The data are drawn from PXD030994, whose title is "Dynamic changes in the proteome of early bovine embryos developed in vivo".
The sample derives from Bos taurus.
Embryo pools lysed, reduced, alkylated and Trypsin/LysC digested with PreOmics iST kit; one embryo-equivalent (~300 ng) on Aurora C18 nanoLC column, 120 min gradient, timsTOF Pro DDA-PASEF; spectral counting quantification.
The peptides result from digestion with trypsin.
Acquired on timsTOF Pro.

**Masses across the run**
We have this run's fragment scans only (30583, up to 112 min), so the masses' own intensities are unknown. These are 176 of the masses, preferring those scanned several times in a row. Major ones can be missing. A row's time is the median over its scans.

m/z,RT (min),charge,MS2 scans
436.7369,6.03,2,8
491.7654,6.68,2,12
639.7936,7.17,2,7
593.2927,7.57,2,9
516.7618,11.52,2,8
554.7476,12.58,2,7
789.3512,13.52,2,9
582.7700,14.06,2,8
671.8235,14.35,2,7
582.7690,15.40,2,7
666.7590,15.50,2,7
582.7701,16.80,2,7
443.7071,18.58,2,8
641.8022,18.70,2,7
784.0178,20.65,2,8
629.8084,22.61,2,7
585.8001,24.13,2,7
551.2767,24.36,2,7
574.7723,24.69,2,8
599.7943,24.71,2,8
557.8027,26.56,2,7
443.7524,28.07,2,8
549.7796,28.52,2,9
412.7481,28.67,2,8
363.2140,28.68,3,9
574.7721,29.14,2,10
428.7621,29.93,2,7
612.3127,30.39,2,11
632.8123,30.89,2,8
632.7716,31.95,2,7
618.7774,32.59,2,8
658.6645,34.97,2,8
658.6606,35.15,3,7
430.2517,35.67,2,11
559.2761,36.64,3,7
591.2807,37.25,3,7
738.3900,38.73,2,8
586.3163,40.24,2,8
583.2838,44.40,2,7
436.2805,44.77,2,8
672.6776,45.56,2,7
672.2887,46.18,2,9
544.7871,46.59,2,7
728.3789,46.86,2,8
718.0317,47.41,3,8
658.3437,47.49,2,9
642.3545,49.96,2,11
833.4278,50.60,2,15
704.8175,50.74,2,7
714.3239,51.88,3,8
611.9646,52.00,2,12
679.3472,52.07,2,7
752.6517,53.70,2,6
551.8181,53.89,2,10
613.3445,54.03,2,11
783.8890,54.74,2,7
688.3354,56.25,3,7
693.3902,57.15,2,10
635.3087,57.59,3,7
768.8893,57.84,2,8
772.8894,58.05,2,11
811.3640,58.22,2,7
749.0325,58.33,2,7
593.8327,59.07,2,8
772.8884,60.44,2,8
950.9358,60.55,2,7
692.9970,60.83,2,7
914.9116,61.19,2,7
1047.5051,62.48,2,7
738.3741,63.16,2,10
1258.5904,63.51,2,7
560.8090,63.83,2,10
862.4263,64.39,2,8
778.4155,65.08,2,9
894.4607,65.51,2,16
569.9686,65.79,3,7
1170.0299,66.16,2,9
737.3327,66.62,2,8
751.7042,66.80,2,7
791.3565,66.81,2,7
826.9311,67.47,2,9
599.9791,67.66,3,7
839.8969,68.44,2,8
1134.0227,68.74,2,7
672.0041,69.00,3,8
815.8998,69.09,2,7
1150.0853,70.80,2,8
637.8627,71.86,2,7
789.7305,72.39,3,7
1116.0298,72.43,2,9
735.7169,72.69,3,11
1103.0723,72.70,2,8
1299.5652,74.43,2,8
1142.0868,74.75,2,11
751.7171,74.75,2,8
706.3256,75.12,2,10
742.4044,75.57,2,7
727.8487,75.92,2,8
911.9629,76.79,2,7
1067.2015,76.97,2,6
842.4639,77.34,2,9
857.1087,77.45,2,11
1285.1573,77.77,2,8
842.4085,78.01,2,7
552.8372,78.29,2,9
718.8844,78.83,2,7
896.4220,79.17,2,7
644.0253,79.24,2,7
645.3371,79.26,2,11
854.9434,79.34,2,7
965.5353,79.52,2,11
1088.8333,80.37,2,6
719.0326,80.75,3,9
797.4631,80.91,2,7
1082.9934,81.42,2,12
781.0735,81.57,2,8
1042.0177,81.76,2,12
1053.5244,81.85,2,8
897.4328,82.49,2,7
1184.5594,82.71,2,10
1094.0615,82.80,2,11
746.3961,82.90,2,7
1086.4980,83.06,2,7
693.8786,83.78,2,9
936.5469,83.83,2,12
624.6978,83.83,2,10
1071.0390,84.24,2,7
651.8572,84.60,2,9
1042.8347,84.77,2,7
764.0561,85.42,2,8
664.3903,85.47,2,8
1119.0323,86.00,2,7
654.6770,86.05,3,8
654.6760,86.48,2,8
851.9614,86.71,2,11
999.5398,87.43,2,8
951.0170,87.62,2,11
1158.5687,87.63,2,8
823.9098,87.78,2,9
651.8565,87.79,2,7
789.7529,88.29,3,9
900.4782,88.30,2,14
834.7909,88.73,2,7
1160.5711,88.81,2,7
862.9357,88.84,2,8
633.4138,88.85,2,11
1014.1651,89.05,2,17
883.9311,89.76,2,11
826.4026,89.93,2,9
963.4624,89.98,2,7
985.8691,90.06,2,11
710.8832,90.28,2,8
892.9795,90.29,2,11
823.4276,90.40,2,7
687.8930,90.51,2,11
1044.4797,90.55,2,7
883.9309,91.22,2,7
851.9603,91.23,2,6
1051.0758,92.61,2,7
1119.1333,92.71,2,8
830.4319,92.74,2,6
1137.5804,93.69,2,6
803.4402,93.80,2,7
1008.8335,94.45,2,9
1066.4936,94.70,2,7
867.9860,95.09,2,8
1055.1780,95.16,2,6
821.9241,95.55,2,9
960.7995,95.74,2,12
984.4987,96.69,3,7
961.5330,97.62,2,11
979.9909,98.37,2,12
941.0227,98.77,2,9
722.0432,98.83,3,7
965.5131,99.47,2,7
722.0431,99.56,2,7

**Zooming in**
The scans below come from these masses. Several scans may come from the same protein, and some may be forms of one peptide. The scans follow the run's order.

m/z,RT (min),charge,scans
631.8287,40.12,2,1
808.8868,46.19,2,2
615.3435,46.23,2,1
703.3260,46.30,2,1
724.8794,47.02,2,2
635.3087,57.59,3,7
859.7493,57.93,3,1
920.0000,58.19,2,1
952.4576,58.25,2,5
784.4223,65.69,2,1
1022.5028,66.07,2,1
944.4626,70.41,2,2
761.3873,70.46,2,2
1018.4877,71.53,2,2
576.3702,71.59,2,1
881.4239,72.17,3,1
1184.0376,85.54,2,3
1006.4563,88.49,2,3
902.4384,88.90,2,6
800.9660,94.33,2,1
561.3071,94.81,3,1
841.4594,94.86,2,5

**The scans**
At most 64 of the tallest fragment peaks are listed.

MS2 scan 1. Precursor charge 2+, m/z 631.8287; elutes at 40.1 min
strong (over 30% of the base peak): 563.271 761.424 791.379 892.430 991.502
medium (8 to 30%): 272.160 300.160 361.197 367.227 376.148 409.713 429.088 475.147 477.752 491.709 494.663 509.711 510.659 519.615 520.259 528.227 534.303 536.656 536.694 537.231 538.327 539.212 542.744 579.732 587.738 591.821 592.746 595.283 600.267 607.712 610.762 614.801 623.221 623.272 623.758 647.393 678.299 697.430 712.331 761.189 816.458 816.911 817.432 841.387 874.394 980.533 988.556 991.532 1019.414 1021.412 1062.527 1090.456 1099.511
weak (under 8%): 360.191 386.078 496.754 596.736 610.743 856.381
Peptide: SLAVTLDSETAR
Confidence in the match: almost certain, 99%
Source protein: SKA complex subunit 3 (SKA3, A8PUI7)
Identified fragments:
272.160	b3
563.271	y5
678.299	y6
791.379	y7
892.430	y8
991.502	y9
1062.527	y10

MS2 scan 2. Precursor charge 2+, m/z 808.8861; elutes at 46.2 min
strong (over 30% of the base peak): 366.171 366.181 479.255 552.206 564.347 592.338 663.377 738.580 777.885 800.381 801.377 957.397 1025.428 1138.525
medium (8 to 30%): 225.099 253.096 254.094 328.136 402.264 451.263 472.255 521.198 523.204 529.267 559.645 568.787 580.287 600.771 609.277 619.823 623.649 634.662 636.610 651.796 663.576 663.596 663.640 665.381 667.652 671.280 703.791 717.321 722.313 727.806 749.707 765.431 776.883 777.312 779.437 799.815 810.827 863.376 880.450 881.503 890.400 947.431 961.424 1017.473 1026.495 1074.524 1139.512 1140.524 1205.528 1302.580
Peptide: DHLLLATMEAM[+15.9949]NGGK
Confidence in the match: more likely than not, 65%
Lower-ranked matches: DHLLLATM[+15.9949]EAMNGGK [less likely, 25%]
The peaks do not settle the modification site.
Source protein: Aldehyde dehydrogenase 1A1 (ALDH1A1, P48644)
Identified fragments for the leading candidate:
225.099	a2
253.096	b2
366.181	b3
451.263	a4
479.255	b4
529.267	y6-64
564.347	a5
592.338	b5
663.377	b6
722.313	y7
800.381	p-17^2
890.400	y9-64
1025.428	y10
1074.524	y11-64
1138.525	y11

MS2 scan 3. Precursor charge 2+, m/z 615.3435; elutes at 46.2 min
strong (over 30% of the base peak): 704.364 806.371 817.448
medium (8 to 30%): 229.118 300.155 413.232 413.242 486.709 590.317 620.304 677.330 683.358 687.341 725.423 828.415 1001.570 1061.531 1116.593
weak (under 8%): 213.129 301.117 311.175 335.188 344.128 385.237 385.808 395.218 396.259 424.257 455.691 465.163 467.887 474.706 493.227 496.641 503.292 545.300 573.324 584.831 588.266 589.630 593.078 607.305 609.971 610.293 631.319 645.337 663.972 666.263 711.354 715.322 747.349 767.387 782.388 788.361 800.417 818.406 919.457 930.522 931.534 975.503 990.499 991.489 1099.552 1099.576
Peptide: IDALLNSSQIR
Confidence in the match: almost certain, 99%
Source protein: Spermatogenesis-defective protein 39 homolog (VIPAS39, A5D796)
Identified fragments:
229.118	b2
300.155	b3
413.242	b4
503.292	y4
590.317	y5
687.341	y6-17
704.364	y6
800.417	y7-17
817.448	y7
930.522	y8
931.534	y8 isotope
1001.570	y9
1099.576	y10-17
1116.593	y10

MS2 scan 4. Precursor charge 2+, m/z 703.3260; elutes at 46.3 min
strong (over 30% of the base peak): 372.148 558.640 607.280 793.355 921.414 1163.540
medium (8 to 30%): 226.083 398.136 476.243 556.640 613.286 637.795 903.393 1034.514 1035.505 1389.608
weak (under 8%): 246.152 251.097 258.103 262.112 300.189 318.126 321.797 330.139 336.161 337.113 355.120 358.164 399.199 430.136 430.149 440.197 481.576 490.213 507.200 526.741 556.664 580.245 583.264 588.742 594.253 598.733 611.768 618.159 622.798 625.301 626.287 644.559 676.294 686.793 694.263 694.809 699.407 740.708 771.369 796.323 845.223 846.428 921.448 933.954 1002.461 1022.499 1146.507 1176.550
Peptide: NQEIQWMETAR
Confidence in the match: almost certain, 99%
Source protein: Anion exchange protein (SLC4A1, Q9XSW5)
Identified fragments:
226.083	b2-17
246.152	y2
318.126	internal WM
355.120	b3-17
372.148	b3
476.243	y4
607.280	y5
613.286	b5
637.795	y10-17^2
694.809	p-17^2
793.355	y6
903.393	y7-18
921.414	y7
1034.514	y8
1146.507	y9-17
1163.540	y9

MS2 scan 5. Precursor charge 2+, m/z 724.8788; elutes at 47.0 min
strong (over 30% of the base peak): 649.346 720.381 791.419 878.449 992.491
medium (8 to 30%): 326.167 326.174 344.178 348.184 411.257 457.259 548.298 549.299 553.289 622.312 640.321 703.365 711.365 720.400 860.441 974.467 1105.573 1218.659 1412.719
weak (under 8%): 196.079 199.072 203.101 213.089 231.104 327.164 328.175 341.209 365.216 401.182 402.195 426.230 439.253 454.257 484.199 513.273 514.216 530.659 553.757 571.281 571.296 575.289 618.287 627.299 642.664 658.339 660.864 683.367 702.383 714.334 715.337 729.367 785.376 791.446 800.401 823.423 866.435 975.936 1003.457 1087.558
Peptide: ETLLNSAATSLNSK
Confidence in the match: almost certain, 99%
Source protein: T-complex protein 1 subunit delta (CCT4, Q2T9X2)
Identified fragments:
203.101	a2
326.167	b3-18
344.178	b3
348.184	y3
402.195	internal SLNS
439.253	b4-18
457.259	b4
548.298	y5
553.289	y11^2
640.321	b6-18
649.346	y6
658.339	b6
711.365	b7-18
720.381	y7
729.367	b7
791.419	y8
800.401	b8
860.441	y9-18
878.449	y9
992.491	y10
1087.558	y11-18
1105.573	y11
1218.659	y12

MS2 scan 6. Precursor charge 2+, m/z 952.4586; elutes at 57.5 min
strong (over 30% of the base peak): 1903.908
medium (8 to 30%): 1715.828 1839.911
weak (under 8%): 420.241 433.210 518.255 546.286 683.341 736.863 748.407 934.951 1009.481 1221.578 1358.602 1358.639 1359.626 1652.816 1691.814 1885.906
Peptide: STPFLHYYM[+15.9949]SQISSVK
Confidence in the match: highly likely, 90%
Source protein: Retinoic acid receptor responder (Tazarotene induced) 1 (RARRES1, Q0P5D6)
Identified fragments:
420.241	y4
433.210	b4
546.286	b5
683.341	b6
748.407	y7
1009.481	b8
1221.578	y10
1358.639	y11
1715.828	y14
1903.908	p

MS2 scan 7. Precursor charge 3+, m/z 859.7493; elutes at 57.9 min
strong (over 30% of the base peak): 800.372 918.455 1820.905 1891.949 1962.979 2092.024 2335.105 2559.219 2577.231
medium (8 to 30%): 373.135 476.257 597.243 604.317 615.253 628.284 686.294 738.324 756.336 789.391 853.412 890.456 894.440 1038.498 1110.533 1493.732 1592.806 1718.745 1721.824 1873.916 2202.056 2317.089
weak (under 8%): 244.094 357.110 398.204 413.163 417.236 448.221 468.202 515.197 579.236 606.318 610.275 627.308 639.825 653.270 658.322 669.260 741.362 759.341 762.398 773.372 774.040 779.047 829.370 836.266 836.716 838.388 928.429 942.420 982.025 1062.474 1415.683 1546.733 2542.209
Peptide: EIDQEAAVEVSQLRDPQHDLER
Confidence in the match: almost certain, 99%
Source protein: Cytochrome b-c1 complex subunit Rieske, mitochondrial (UQCRFS1, P13272)
Identified fragments:
373.135	internal DQE
468.202	b4-18
597.243	b5-18
615.253	b5
639.825	y10^2
669.260	b6-17
686.294	b6
838.388	b8-18
894.440	y7
1110.533	y19^2
1493.732	y12
1592.806	y13
1721.824	y14
1820.905	y15
1873.916	y16-18
1891.949	y16
1962.979	y17
2092.024	y18
2202.056	y19-18
2317.089	y20-18
2335.105	y20
2577.231	p

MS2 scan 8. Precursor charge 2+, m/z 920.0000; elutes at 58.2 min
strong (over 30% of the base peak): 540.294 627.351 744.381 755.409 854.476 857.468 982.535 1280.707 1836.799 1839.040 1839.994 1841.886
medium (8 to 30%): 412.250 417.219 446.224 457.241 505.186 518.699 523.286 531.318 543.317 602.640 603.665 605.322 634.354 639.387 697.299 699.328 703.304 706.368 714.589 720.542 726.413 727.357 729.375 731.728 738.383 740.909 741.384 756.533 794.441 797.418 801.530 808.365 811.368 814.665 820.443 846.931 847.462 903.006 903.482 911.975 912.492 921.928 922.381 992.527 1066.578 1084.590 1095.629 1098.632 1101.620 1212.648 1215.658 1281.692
Peptide: VTSASIGQLQVQPLANGR
Confidence in the match: almost certain, 99%
Source protein: BPI fold-containing family B member 1 (BPIFB1, Q8SPF8)
Identified fragments:
412.250	internal IGQL
417.219	y4
446.224	b5
627.351	y6
727.357	b8-17
738.383	y7-17
740.909	y14^2
744.381	b8
755.409	y7
854.476	y8
857.468	b9
982.535	y9
1066.578	b11-18
1084.590	b11
1095.629	y10
1212.648	b12
1280.707	y12

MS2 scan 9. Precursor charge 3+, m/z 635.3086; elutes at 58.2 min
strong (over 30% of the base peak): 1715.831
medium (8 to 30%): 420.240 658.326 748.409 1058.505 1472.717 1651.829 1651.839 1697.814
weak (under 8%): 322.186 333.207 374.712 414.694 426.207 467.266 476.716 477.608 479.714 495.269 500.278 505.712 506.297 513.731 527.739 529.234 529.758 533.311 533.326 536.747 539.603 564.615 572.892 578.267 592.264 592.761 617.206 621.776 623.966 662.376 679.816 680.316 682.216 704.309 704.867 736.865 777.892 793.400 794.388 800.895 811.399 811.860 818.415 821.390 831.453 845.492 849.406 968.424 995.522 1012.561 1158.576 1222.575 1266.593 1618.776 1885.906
The same neutral mass as scan 6, at another charge. The peaks in common include scan 6's y4, y7 and y14.
Peptide: STPFLHYYM[+15.9949]SQISSVK
Confidence in the match: almost certain, 99%
Source protein: Retinoic acid receptor responder (Tazarotene induced) 1 (RARRES1, Q0P5D6)
Identified fragments:
322.186	y6-18^2
333.207	y3
374.712	y7^2
414.694	b7-18^2
420.240	y4
495.269	internal PFLH
529.758	y9^2
533.326	y5
658.326	internal PFLHY
679.816	y11^2
748.409	y7
800.895	y13-18^2
821.390	internal PFLHYY
831.453	y8-64
849.406	y14-18^2
1058.505	y9
1618.776	y13
1651.829	y14-64
1697.814	y14-18
1715.831	y14

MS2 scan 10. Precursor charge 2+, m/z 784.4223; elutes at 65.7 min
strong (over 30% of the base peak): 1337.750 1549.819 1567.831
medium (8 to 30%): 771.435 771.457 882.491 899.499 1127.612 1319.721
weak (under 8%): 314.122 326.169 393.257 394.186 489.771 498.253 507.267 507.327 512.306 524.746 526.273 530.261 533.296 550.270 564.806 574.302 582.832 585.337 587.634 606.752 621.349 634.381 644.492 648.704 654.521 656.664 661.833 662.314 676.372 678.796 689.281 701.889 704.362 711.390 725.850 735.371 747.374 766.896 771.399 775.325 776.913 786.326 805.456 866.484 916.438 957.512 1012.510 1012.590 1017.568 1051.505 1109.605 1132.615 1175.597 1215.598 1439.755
Peptide: ETPLDLQHQLFVK
Confidence in the match: almost certain, 99%
Source protein: Chitobiosyldiphosphodolichol beta-mannosyltransferase (ALG1, F1N2J7)
Identified fragments:
326.169	internal PLD
393.257	y3
507.267	internal LQHQ
526.273	internal HQLF
634.381	y5
661.833	b11^2
704.362	internal PLDLQH
711.390	y12-17^2
771.457	y6
882.491	y7-17
899.499	y7
916.438	b8-18
1012.590	y8
1109.605	y9-18
1127.612	y9
1175.597	b10
1319.721	y11-18
1337.750	y11
1567.831	p

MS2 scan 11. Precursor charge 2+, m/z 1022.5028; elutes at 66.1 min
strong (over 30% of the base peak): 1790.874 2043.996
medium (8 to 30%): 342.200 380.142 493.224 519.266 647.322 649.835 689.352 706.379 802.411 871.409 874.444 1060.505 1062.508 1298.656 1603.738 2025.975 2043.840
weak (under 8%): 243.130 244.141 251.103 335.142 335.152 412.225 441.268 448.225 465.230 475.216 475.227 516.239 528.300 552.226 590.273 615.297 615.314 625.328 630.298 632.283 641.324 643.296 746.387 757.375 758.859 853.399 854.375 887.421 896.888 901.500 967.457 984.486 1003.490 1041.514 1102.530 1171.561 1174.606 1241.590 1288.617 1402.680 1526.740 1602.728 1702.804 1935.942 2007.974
Peptide: ELVVSNNDIGEAGVQALC[+57.0215]R
Confidence in the match: almost certain, 99%
Source protein: Ribonuclease inhibitor (RNH1, A0AAA9SSX1)
Identified fragments:
243.130	b2
335.152	y2
342.200	b3
441.268	b4
448.225	y3
519.266	y4
528.300	b5
630.298	y5-17
647.322	y5
746.387	y6
758.859	y14^2
853.399	b8-18
854.375	b8-17
871.409	b8
874.444	y8
967.457	b9-17
984.486	b9
1003.490	y9
1041.514	b10
1060.505	y10
1241.590	b12
1288.617	y12
1402.680	y13
1603.738	y15
1702.804	y16
2043.996	p

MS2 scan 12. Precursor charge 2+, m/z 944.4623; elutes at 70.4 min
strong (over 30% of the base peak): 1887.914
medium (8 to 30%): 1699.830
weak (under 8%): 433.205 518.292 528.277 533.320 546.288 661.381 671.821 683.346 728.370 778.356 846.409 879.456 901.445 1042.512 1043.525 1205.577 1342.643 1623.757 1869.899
Against scan 6, the neutral mass is about 15.99 Da lighter. Shared peaks include scan 6's b4, b5 and b6. Shifted by that mass: scan 6's y10 to 1205.577, y11 to 1342.643, y14 to 1699.830.
Peptide: STPFLHYYMSQISSVK
Confidence in the match: almost certain, 99%
Source protein: Retinoic acid receptor responder (Tazarotene induced) 1 (RARRES1, Q0P5D6)
Identified fragments:
433.205	b4
518.292	a5
528.277	b5-18
533.320	y5
546.288	b5
661.381	y6
671.821	y11^2
683.346	b6
728.370	y12^2
778.356	b13^2
846.409	b7
879.456	y8
1042.512	y9
1205.577	y10
1342.643	y11
1699.830	y14
1887.914	p

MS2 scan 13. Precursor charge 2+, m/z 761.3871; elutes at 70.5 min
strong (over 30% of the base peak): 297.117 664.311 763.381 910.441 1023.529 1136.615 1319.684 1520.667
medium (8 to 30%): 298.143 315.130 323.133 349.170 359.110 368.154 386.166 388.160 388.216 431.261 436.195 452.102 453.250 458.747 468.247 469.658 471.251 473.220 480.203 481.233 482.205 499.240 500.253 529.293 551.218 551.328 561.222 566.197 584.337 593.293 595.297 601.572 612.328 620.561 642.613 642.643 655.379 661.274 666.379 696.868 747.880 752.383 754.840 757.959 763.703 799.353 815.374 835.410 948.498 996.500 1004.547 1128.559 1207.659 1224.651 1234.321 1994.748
Peptide: EGQAIIFVIDSSDK
Confidence in the match: almost certain, 99%
Source protein: ADP-ribosylation factor-like protein 6 (ARL6, Q0IIM2)
Identified fragments:
297.117	b3-18
315.130	b3
349.170	y3
368.154	b4-18
386.166	b4
436.195	y4
471.251	a5
481.233	b5-18
499.240	b5
584.337	a6
595.297	b6-17
612.328	b6
664.311	y6
696.868	y13^2
752.383	p-18^2
763.381	y7
910.441	y8
1023.529	y9
1136.615	y10
1207.659	y11

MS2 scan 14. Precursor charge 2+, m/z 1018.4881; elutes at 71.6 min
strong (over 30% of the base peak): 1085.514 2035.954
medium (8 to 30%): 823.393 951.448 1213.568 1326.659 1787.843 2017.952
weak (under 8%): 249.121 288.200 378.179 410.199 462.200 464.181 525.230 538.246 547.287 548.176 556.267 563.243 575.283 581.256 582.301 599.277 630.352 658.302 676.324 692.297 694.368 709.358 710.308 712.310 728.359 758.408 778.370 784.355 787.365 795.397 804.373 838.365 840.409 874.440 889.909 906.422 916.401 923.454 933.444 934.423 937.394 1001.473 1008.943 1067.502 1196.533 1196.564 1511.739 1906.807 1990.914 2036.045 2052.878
Peptide: FTFEGQIQPDDQDNLLR
Confidence in the match: almost certain, 99%
Source protein: Anion exchange protein (SLC4A1, Q9XSW5)
Identified fragments:
249.121	b2
288.200	y2
378.179	b3-18
525.230	b4
630.352	y5
692.297	b6-18
710.308	b6
758.408	y6
795.397	a7
823.393	b7
923.454	a8
933.444	b8-18
934.423	b8-17
951.448	b8
1067.502	y9-18
1085.514	y9
1213.568	y10
1326.659	y11
1511.739	y13
1787.843	y15
2035.954	p

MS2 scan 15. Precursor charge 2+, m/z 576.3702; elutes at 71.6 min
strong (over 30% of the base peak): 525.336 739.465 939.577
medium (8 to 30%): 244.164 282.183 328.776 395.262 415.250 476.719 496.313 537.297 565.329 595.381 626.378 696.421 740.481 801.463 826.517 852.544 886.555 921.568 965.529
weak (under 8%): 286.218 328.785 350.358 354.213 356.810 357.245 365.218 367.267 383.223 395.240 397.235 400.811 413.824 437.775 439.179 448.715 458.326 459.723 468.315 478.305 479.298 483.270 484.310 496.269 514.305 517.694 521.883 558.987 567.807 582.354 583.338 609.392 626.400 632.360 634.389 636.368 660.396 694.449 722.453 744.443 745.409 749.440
Peptide: VISLLTPALPK
Confidence in the match: almost certain, 99%
Source protein: a variant or close relative of BPI fold-containing family B member 1 (BPIFB1, Q8SPF8)
Identified fragments:
244.164	y2
282.183	b3-18
357.245	y3
383.223	internal LTPA
395.262	b4-18
415.250	internal SLLT
525.336	y5
609.392	b6-18
626.378	y6
739.465	y7
852.544	y8
921.568	y9-18
939.577	y9

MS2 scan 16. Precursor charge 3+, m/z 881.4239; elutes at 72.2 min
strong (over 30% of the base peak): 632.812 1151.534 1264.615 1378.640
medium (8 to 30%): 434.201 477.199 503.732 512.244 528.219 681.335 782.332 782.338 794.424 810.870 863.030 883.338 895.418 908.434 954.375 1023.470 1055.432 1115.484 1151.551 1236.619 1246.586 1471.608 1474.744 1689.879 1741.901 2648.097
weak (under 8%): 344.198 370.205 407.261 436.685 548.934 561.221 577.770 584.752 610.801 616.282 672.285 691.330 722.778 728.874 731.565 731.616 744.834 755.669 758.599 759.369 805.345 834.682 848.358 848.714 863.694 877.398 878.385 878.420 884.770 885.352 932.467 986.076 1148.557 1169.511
Peptide: NHDVTNTLQQLPLLTAM[+15.9949]EEESSR
Confidence in the match: highly likely, 90%
Source protein: BPI fold-containing family B member 1 (BPIFB1, Q8SPF8)
Identified fragments:
370.205	internal LQQ
503.732	b9-17^2
512.244	b9^2
528.219	y9^2
584.752	y10^2
632.812	b11^2
681.335	b12^2
728.874	b13-18^2
782.338	b7
794.424	b14^2
877.398	b8-18
878.385	b8-17
883.338	y7
895.418	b8
954.375	y8
1023.470	b9
1055.432	y9
1151.551	b10
1236.619	a11
1246.586	b11-18
1264.615	b11
1378.640	y12
1474.744	b13
1741.901	b16-18

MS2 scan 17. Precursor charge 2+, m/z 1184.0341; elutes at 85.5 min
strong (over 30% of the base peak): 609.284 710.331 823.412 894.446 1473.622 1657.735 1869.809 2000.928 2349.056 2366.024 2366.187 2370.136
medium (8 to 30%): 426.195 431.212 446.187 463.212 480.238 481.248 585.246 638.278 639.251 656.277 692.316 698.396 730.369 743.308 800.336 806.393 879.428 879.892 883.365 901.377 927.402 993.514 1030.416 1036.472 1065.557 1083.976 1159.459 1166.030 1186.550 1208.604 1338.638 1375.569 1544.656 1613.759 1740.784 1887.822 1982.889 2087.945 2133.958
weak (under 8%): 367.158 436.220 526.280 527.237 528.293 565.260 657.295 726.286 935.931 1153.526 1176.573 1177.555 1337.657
Peptide: QTPEEASGTEEGSAVALTELSNF
Confidence in the match: almost certain, 99%
Source protein: Retinoic acid receptor responder (Tazarotene induced) 1 (RARRES1, Q0P5D6)
Identified fragments:
367.158	y3
431.212	internal TELS
463.212	y4-17
480.238	y4
585.246	b5
609.284	y5
638.278	b6-18
639.251	b6-17
656.277	b6
692.316	y6-18
710.331	y6
726.286	b7-17
743.308	b7
800.336	b8
806.393	y7-17
823.412	y7
883.365	b9-18
894.446	y8
901.377	b9
993.514	y9
1030.416	b10
1159.459	b11
1208.604	y12
1337.657	y13
1473.622	b15
1544.656	b16
1657.735	b17
1740.784	b18-18
1869.809	b19-18
1887.822	b19
1982.889	b20-18
2000.928	b20
2087.945	b21

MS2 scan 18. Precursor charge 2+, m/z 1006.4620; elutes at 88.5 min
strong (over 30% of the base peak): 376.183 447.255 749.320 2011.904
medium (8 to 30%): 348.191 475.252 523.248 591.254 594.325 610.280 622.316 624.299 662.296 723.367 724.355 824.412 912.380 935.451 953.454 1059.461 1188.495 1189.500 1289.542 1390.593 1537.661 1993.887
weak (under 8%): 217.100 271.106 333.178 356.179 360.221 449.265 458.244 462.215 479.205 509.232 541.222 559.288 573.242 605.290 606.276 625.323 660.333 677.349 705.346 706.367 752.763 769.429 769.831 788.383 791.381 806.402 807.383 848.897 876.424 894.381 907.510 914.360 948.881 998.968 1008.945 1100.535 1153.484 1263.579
Peptide: FDLVFTTEFYSAEEGEK
Confidence in the match: almost certain, 99%
Source protein: Retinoic acid receptor responder (Tazarotene induced) 1 (RARRES1, Q0P5D6)
Identified fragments:
333.178	y3
348.191	a3
376.183	b3
447.255	a4
462.215	y4
475.252	b4
541.222	internal TEFY
573.242	y5-18
591.254	y5
594.325	a5
622.316	b5
662.296	y6
705.346	b6-18
723.367	b6
749.320	y7
806.402	b7-18
824.412	b7
894.381	y8-18
912.380	y8
935.451	b8-18
953.454	b8
1059.461	y9
1100.535	b9
1188.495	y10
1189.500	y10 isotope
1263.579	b10
1289.542	y11
1390.593	y12
1537.661	y13
2011.904	p

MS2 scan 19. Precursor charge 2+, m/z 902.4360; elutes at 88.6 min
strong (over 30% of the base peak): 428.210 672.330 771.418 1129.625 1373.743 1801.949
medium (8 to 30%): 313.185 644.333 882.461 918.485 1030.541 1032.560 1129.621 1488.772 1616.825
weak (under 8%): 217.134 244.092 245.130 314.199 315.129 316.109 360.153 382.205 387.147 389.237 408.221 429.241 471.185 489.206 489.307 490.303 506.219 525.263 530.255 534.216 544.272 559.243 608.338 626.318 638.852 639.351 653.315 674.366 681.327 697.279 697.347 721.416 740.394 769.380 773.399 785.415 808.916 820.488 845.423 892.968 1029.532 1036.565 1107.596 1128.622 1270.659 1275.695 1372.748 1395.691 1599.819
Peptide: DAEAFYASEVLSINFK
Confidence in the match: highly likely, 90%
Source protein: Endopin 2C (Q32T06)
Identified fragments:
316.109	b3
387.147	b4
408.221	y3
506.219	a5
534.216	b5
608.338	y5
697.279	b6
721.416	y6
820.488	y7
1036.565	y9
1107.596	y10
1270.659	y11
1488.772	y13
1599.819	y14-18

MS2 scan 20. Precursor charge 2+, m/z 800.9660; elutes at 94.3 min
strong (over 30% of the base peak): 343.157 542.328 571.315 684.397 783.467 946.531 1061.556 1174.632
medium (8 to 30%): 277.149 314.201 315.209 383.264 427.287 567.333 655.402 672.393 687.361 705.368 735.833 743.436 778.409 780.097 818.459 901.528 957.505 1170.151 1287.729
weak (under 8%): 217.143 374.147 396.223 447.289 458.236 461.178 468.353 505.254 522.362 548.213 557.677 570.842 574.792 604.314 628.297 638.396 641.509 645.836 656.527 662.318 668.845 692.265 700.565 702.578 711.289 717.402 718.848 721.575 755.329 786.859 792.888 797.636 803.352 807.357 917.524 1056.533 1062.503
Peptide: LTVLLDYVLPEVAR
Confidence in the match: almost certain, 99%
Source protein: BPI fold-containing family B member 1 (BPIFB1, Q8SPF8)
Identified fragments:
314.201	b3
427.287	b4
522.362	b5-18
571.315	y5
655.402	b6
684.397	y6
783.467	y7
818.459	b7
917.524	b8
946.531	y8
1061.556	y9
1174.632	y10
1287.729	y11

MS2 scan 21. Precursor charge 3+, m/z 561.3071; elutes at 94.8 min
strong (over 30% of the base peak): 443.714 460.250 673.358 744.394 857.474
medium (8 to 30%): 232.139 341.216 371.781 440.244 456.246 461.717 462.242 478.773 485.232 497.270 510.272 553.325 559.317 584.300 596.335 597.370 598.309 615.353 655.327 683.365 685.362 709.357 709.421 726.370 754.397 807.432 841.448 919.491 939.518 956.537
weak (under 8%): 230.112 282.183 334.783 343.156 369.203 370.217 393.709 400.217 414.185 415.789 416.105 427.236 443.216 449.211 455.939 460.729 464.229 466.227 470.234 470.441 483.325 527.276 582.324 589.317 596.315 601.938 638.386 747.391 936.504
Peptide: AASPSALQVLANVLDGR
Confidence in the match: almost certain, 99%
Source protein: Retinoic acid receptor responder (Tazarotene induced) 1 (RARRES1, Q0P5D6)
Identified fragments:
230.112	b3
232.139	y2
341.216	internal LQV
343.156	internal ASPS
400.217	internal SALQ
443.216	y4-17
460.250	y4
478.773	y9^2
485.232	b6
497.270	internal PSALQ
559.317	y5
596.335	internal PSALQV
598.309	b7
673.358	y6
709.357	b8-17
726.370	b8
744.394	y7
807.432	b9-18
857.474	y8
939.518	y9-17
956.537	y9

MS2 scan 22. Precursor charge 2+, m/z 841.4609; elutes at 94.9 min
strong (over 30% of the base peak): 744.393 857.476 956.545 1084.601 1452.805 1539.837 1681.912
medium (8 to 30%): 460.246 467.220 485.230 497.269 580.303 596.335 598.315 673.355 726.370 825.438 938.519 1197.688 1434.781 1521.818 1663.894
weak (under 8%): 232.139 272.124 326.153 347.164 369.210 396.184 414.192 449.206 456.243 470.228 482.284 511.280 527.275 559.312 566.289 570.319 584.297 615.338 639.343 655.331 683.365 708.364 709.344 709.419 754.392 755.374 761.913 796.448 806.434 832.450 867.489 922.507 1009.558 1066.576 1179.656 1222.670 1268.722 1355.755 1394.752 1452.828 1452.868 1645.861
Same neutral mass as scan 21, in a different charge state and at about the same time. The peaks in common include scan 21's b8, y2, y4, y5, y6, y7, y8 and y9.
Peptide: AASPSALQVLANVLDGR
Confidence in the match: almost certain, 99%
Source protein: Retinoic acid receptor responder (Tazarotene induced) 1 (RARRES1, Q0P5D6)
Identified fragments:
232.139	y2
272.124	internal SPS
347.164	y3
369.210	internal PSAL
396.184	b5-18
414.192	b5
460.246	y4
467.220	b6-18
485.230	b6
497.269	internal PSALQ
559.312	y5
570.319	a7
580.303	b7-18
596.335	internal PSALQV
598.315	b7
673.355	y6
708.364	b8-18
709.344	b8-17
726.370	b8
744.393	y7
761.913	y15-17^2
825.438	b9
832.450	p-18^2
857.476	y8
938.519	b10
956.545	y9
1009.558	b11
1084.601	y10
1197.688	y11
1222.670	b13
1268.722	y12
1355.755	y13
1434.781	y14-18
1452.805	y14
1521.818	y15-18
1539.837	y15
1681.912	p

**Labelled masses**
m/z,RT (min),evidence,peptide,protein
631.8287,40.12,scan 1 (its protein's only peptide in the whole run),SLAVTLDSETAR,SKA3 (rests on one peptide)
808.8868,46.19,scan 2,DHLLLATMEAM[+15.9949]NGGK (site uncertain),ALDH1A1
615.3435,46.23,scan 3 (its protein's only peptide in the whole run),IDALLNSSQIR,VIPAS39 (rests on one peptide)
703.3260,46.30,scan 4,NQEIQWMETAR,SLC4A1
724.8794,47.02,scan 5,ETLLNSAATSLNSK,CCT4
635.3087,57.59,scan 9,STPFLHYYM[+15.9949]SQISSVK,RARRES1
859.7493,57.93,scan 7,EIDQEAAVEVSQLRDPQHDLER,UQCRFS1
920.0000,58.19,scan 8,VTSASIGQLQVQPLANGR,BPIFB1
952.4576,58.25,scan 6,STPFLHYYM[+15.9949]SQISSVK,RARRES1
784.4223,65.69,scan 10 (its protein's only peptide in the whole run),ETPLDLQHQLFVK,ALG1 (rests on one peptide)
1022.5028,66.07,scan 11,ELVVSNNDIGEAGVQALC[+57.0215]R,RNH1
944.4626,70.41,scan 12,STPFLHYYMSQISSVK,RARRES1
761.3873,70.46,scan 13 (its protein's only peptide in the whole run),EGQAIIFVIDSSDK,ARL6 (rests on one peptide)
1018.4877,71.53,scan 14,FTFEGQIQPDDQDNLLR,SLC4A1
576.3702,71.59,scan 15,VISLLTPALPK,a variant or close relative of BPIFB1
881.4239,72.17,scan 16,NHDVTNTLQQLPLLTAM[+15.9949]EEESSR,BPIFB1
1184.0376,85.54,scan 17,QTPEEASGTEEGSAVALTELSNF,RARRES1
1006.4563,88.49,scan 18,FDLVFTTEFYSAEEGEK,RARRES1
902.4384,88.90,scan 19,DAEAFYASEVLSINFK,Endopin 2C (Q32T06)
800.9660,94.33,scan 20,LTVLLDYVLPEVAR,BPIFB1
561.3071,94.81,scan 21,AASPSALQVLANVLDGR,RARRES1
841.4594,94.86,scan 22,AASPSALQVLANVLDGR,RARRES1

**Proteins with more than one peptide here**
- Scans 4 and 14: 2 peptides of Anion exchange protein (SLC4A1, Q9XSW5). These scans cover residues 80-90 and 149-165 of its 930 residues.
- Scans 6, 9, 12, 17, 18, 21 and 22: 4 peptides of Retinoic acid receptor responder (Tazarotene induced) 1 (RARRES1, Q0P5D6). These scans cover residues 73-89, 100-116, 202-217 and 267-289 of its 289 residues.
- Scans 8, 15, 16 and 20: 4 peptides of BPI fold-containing family B member 1 (BPIFB1, Q8SPF8) or of its close relatives.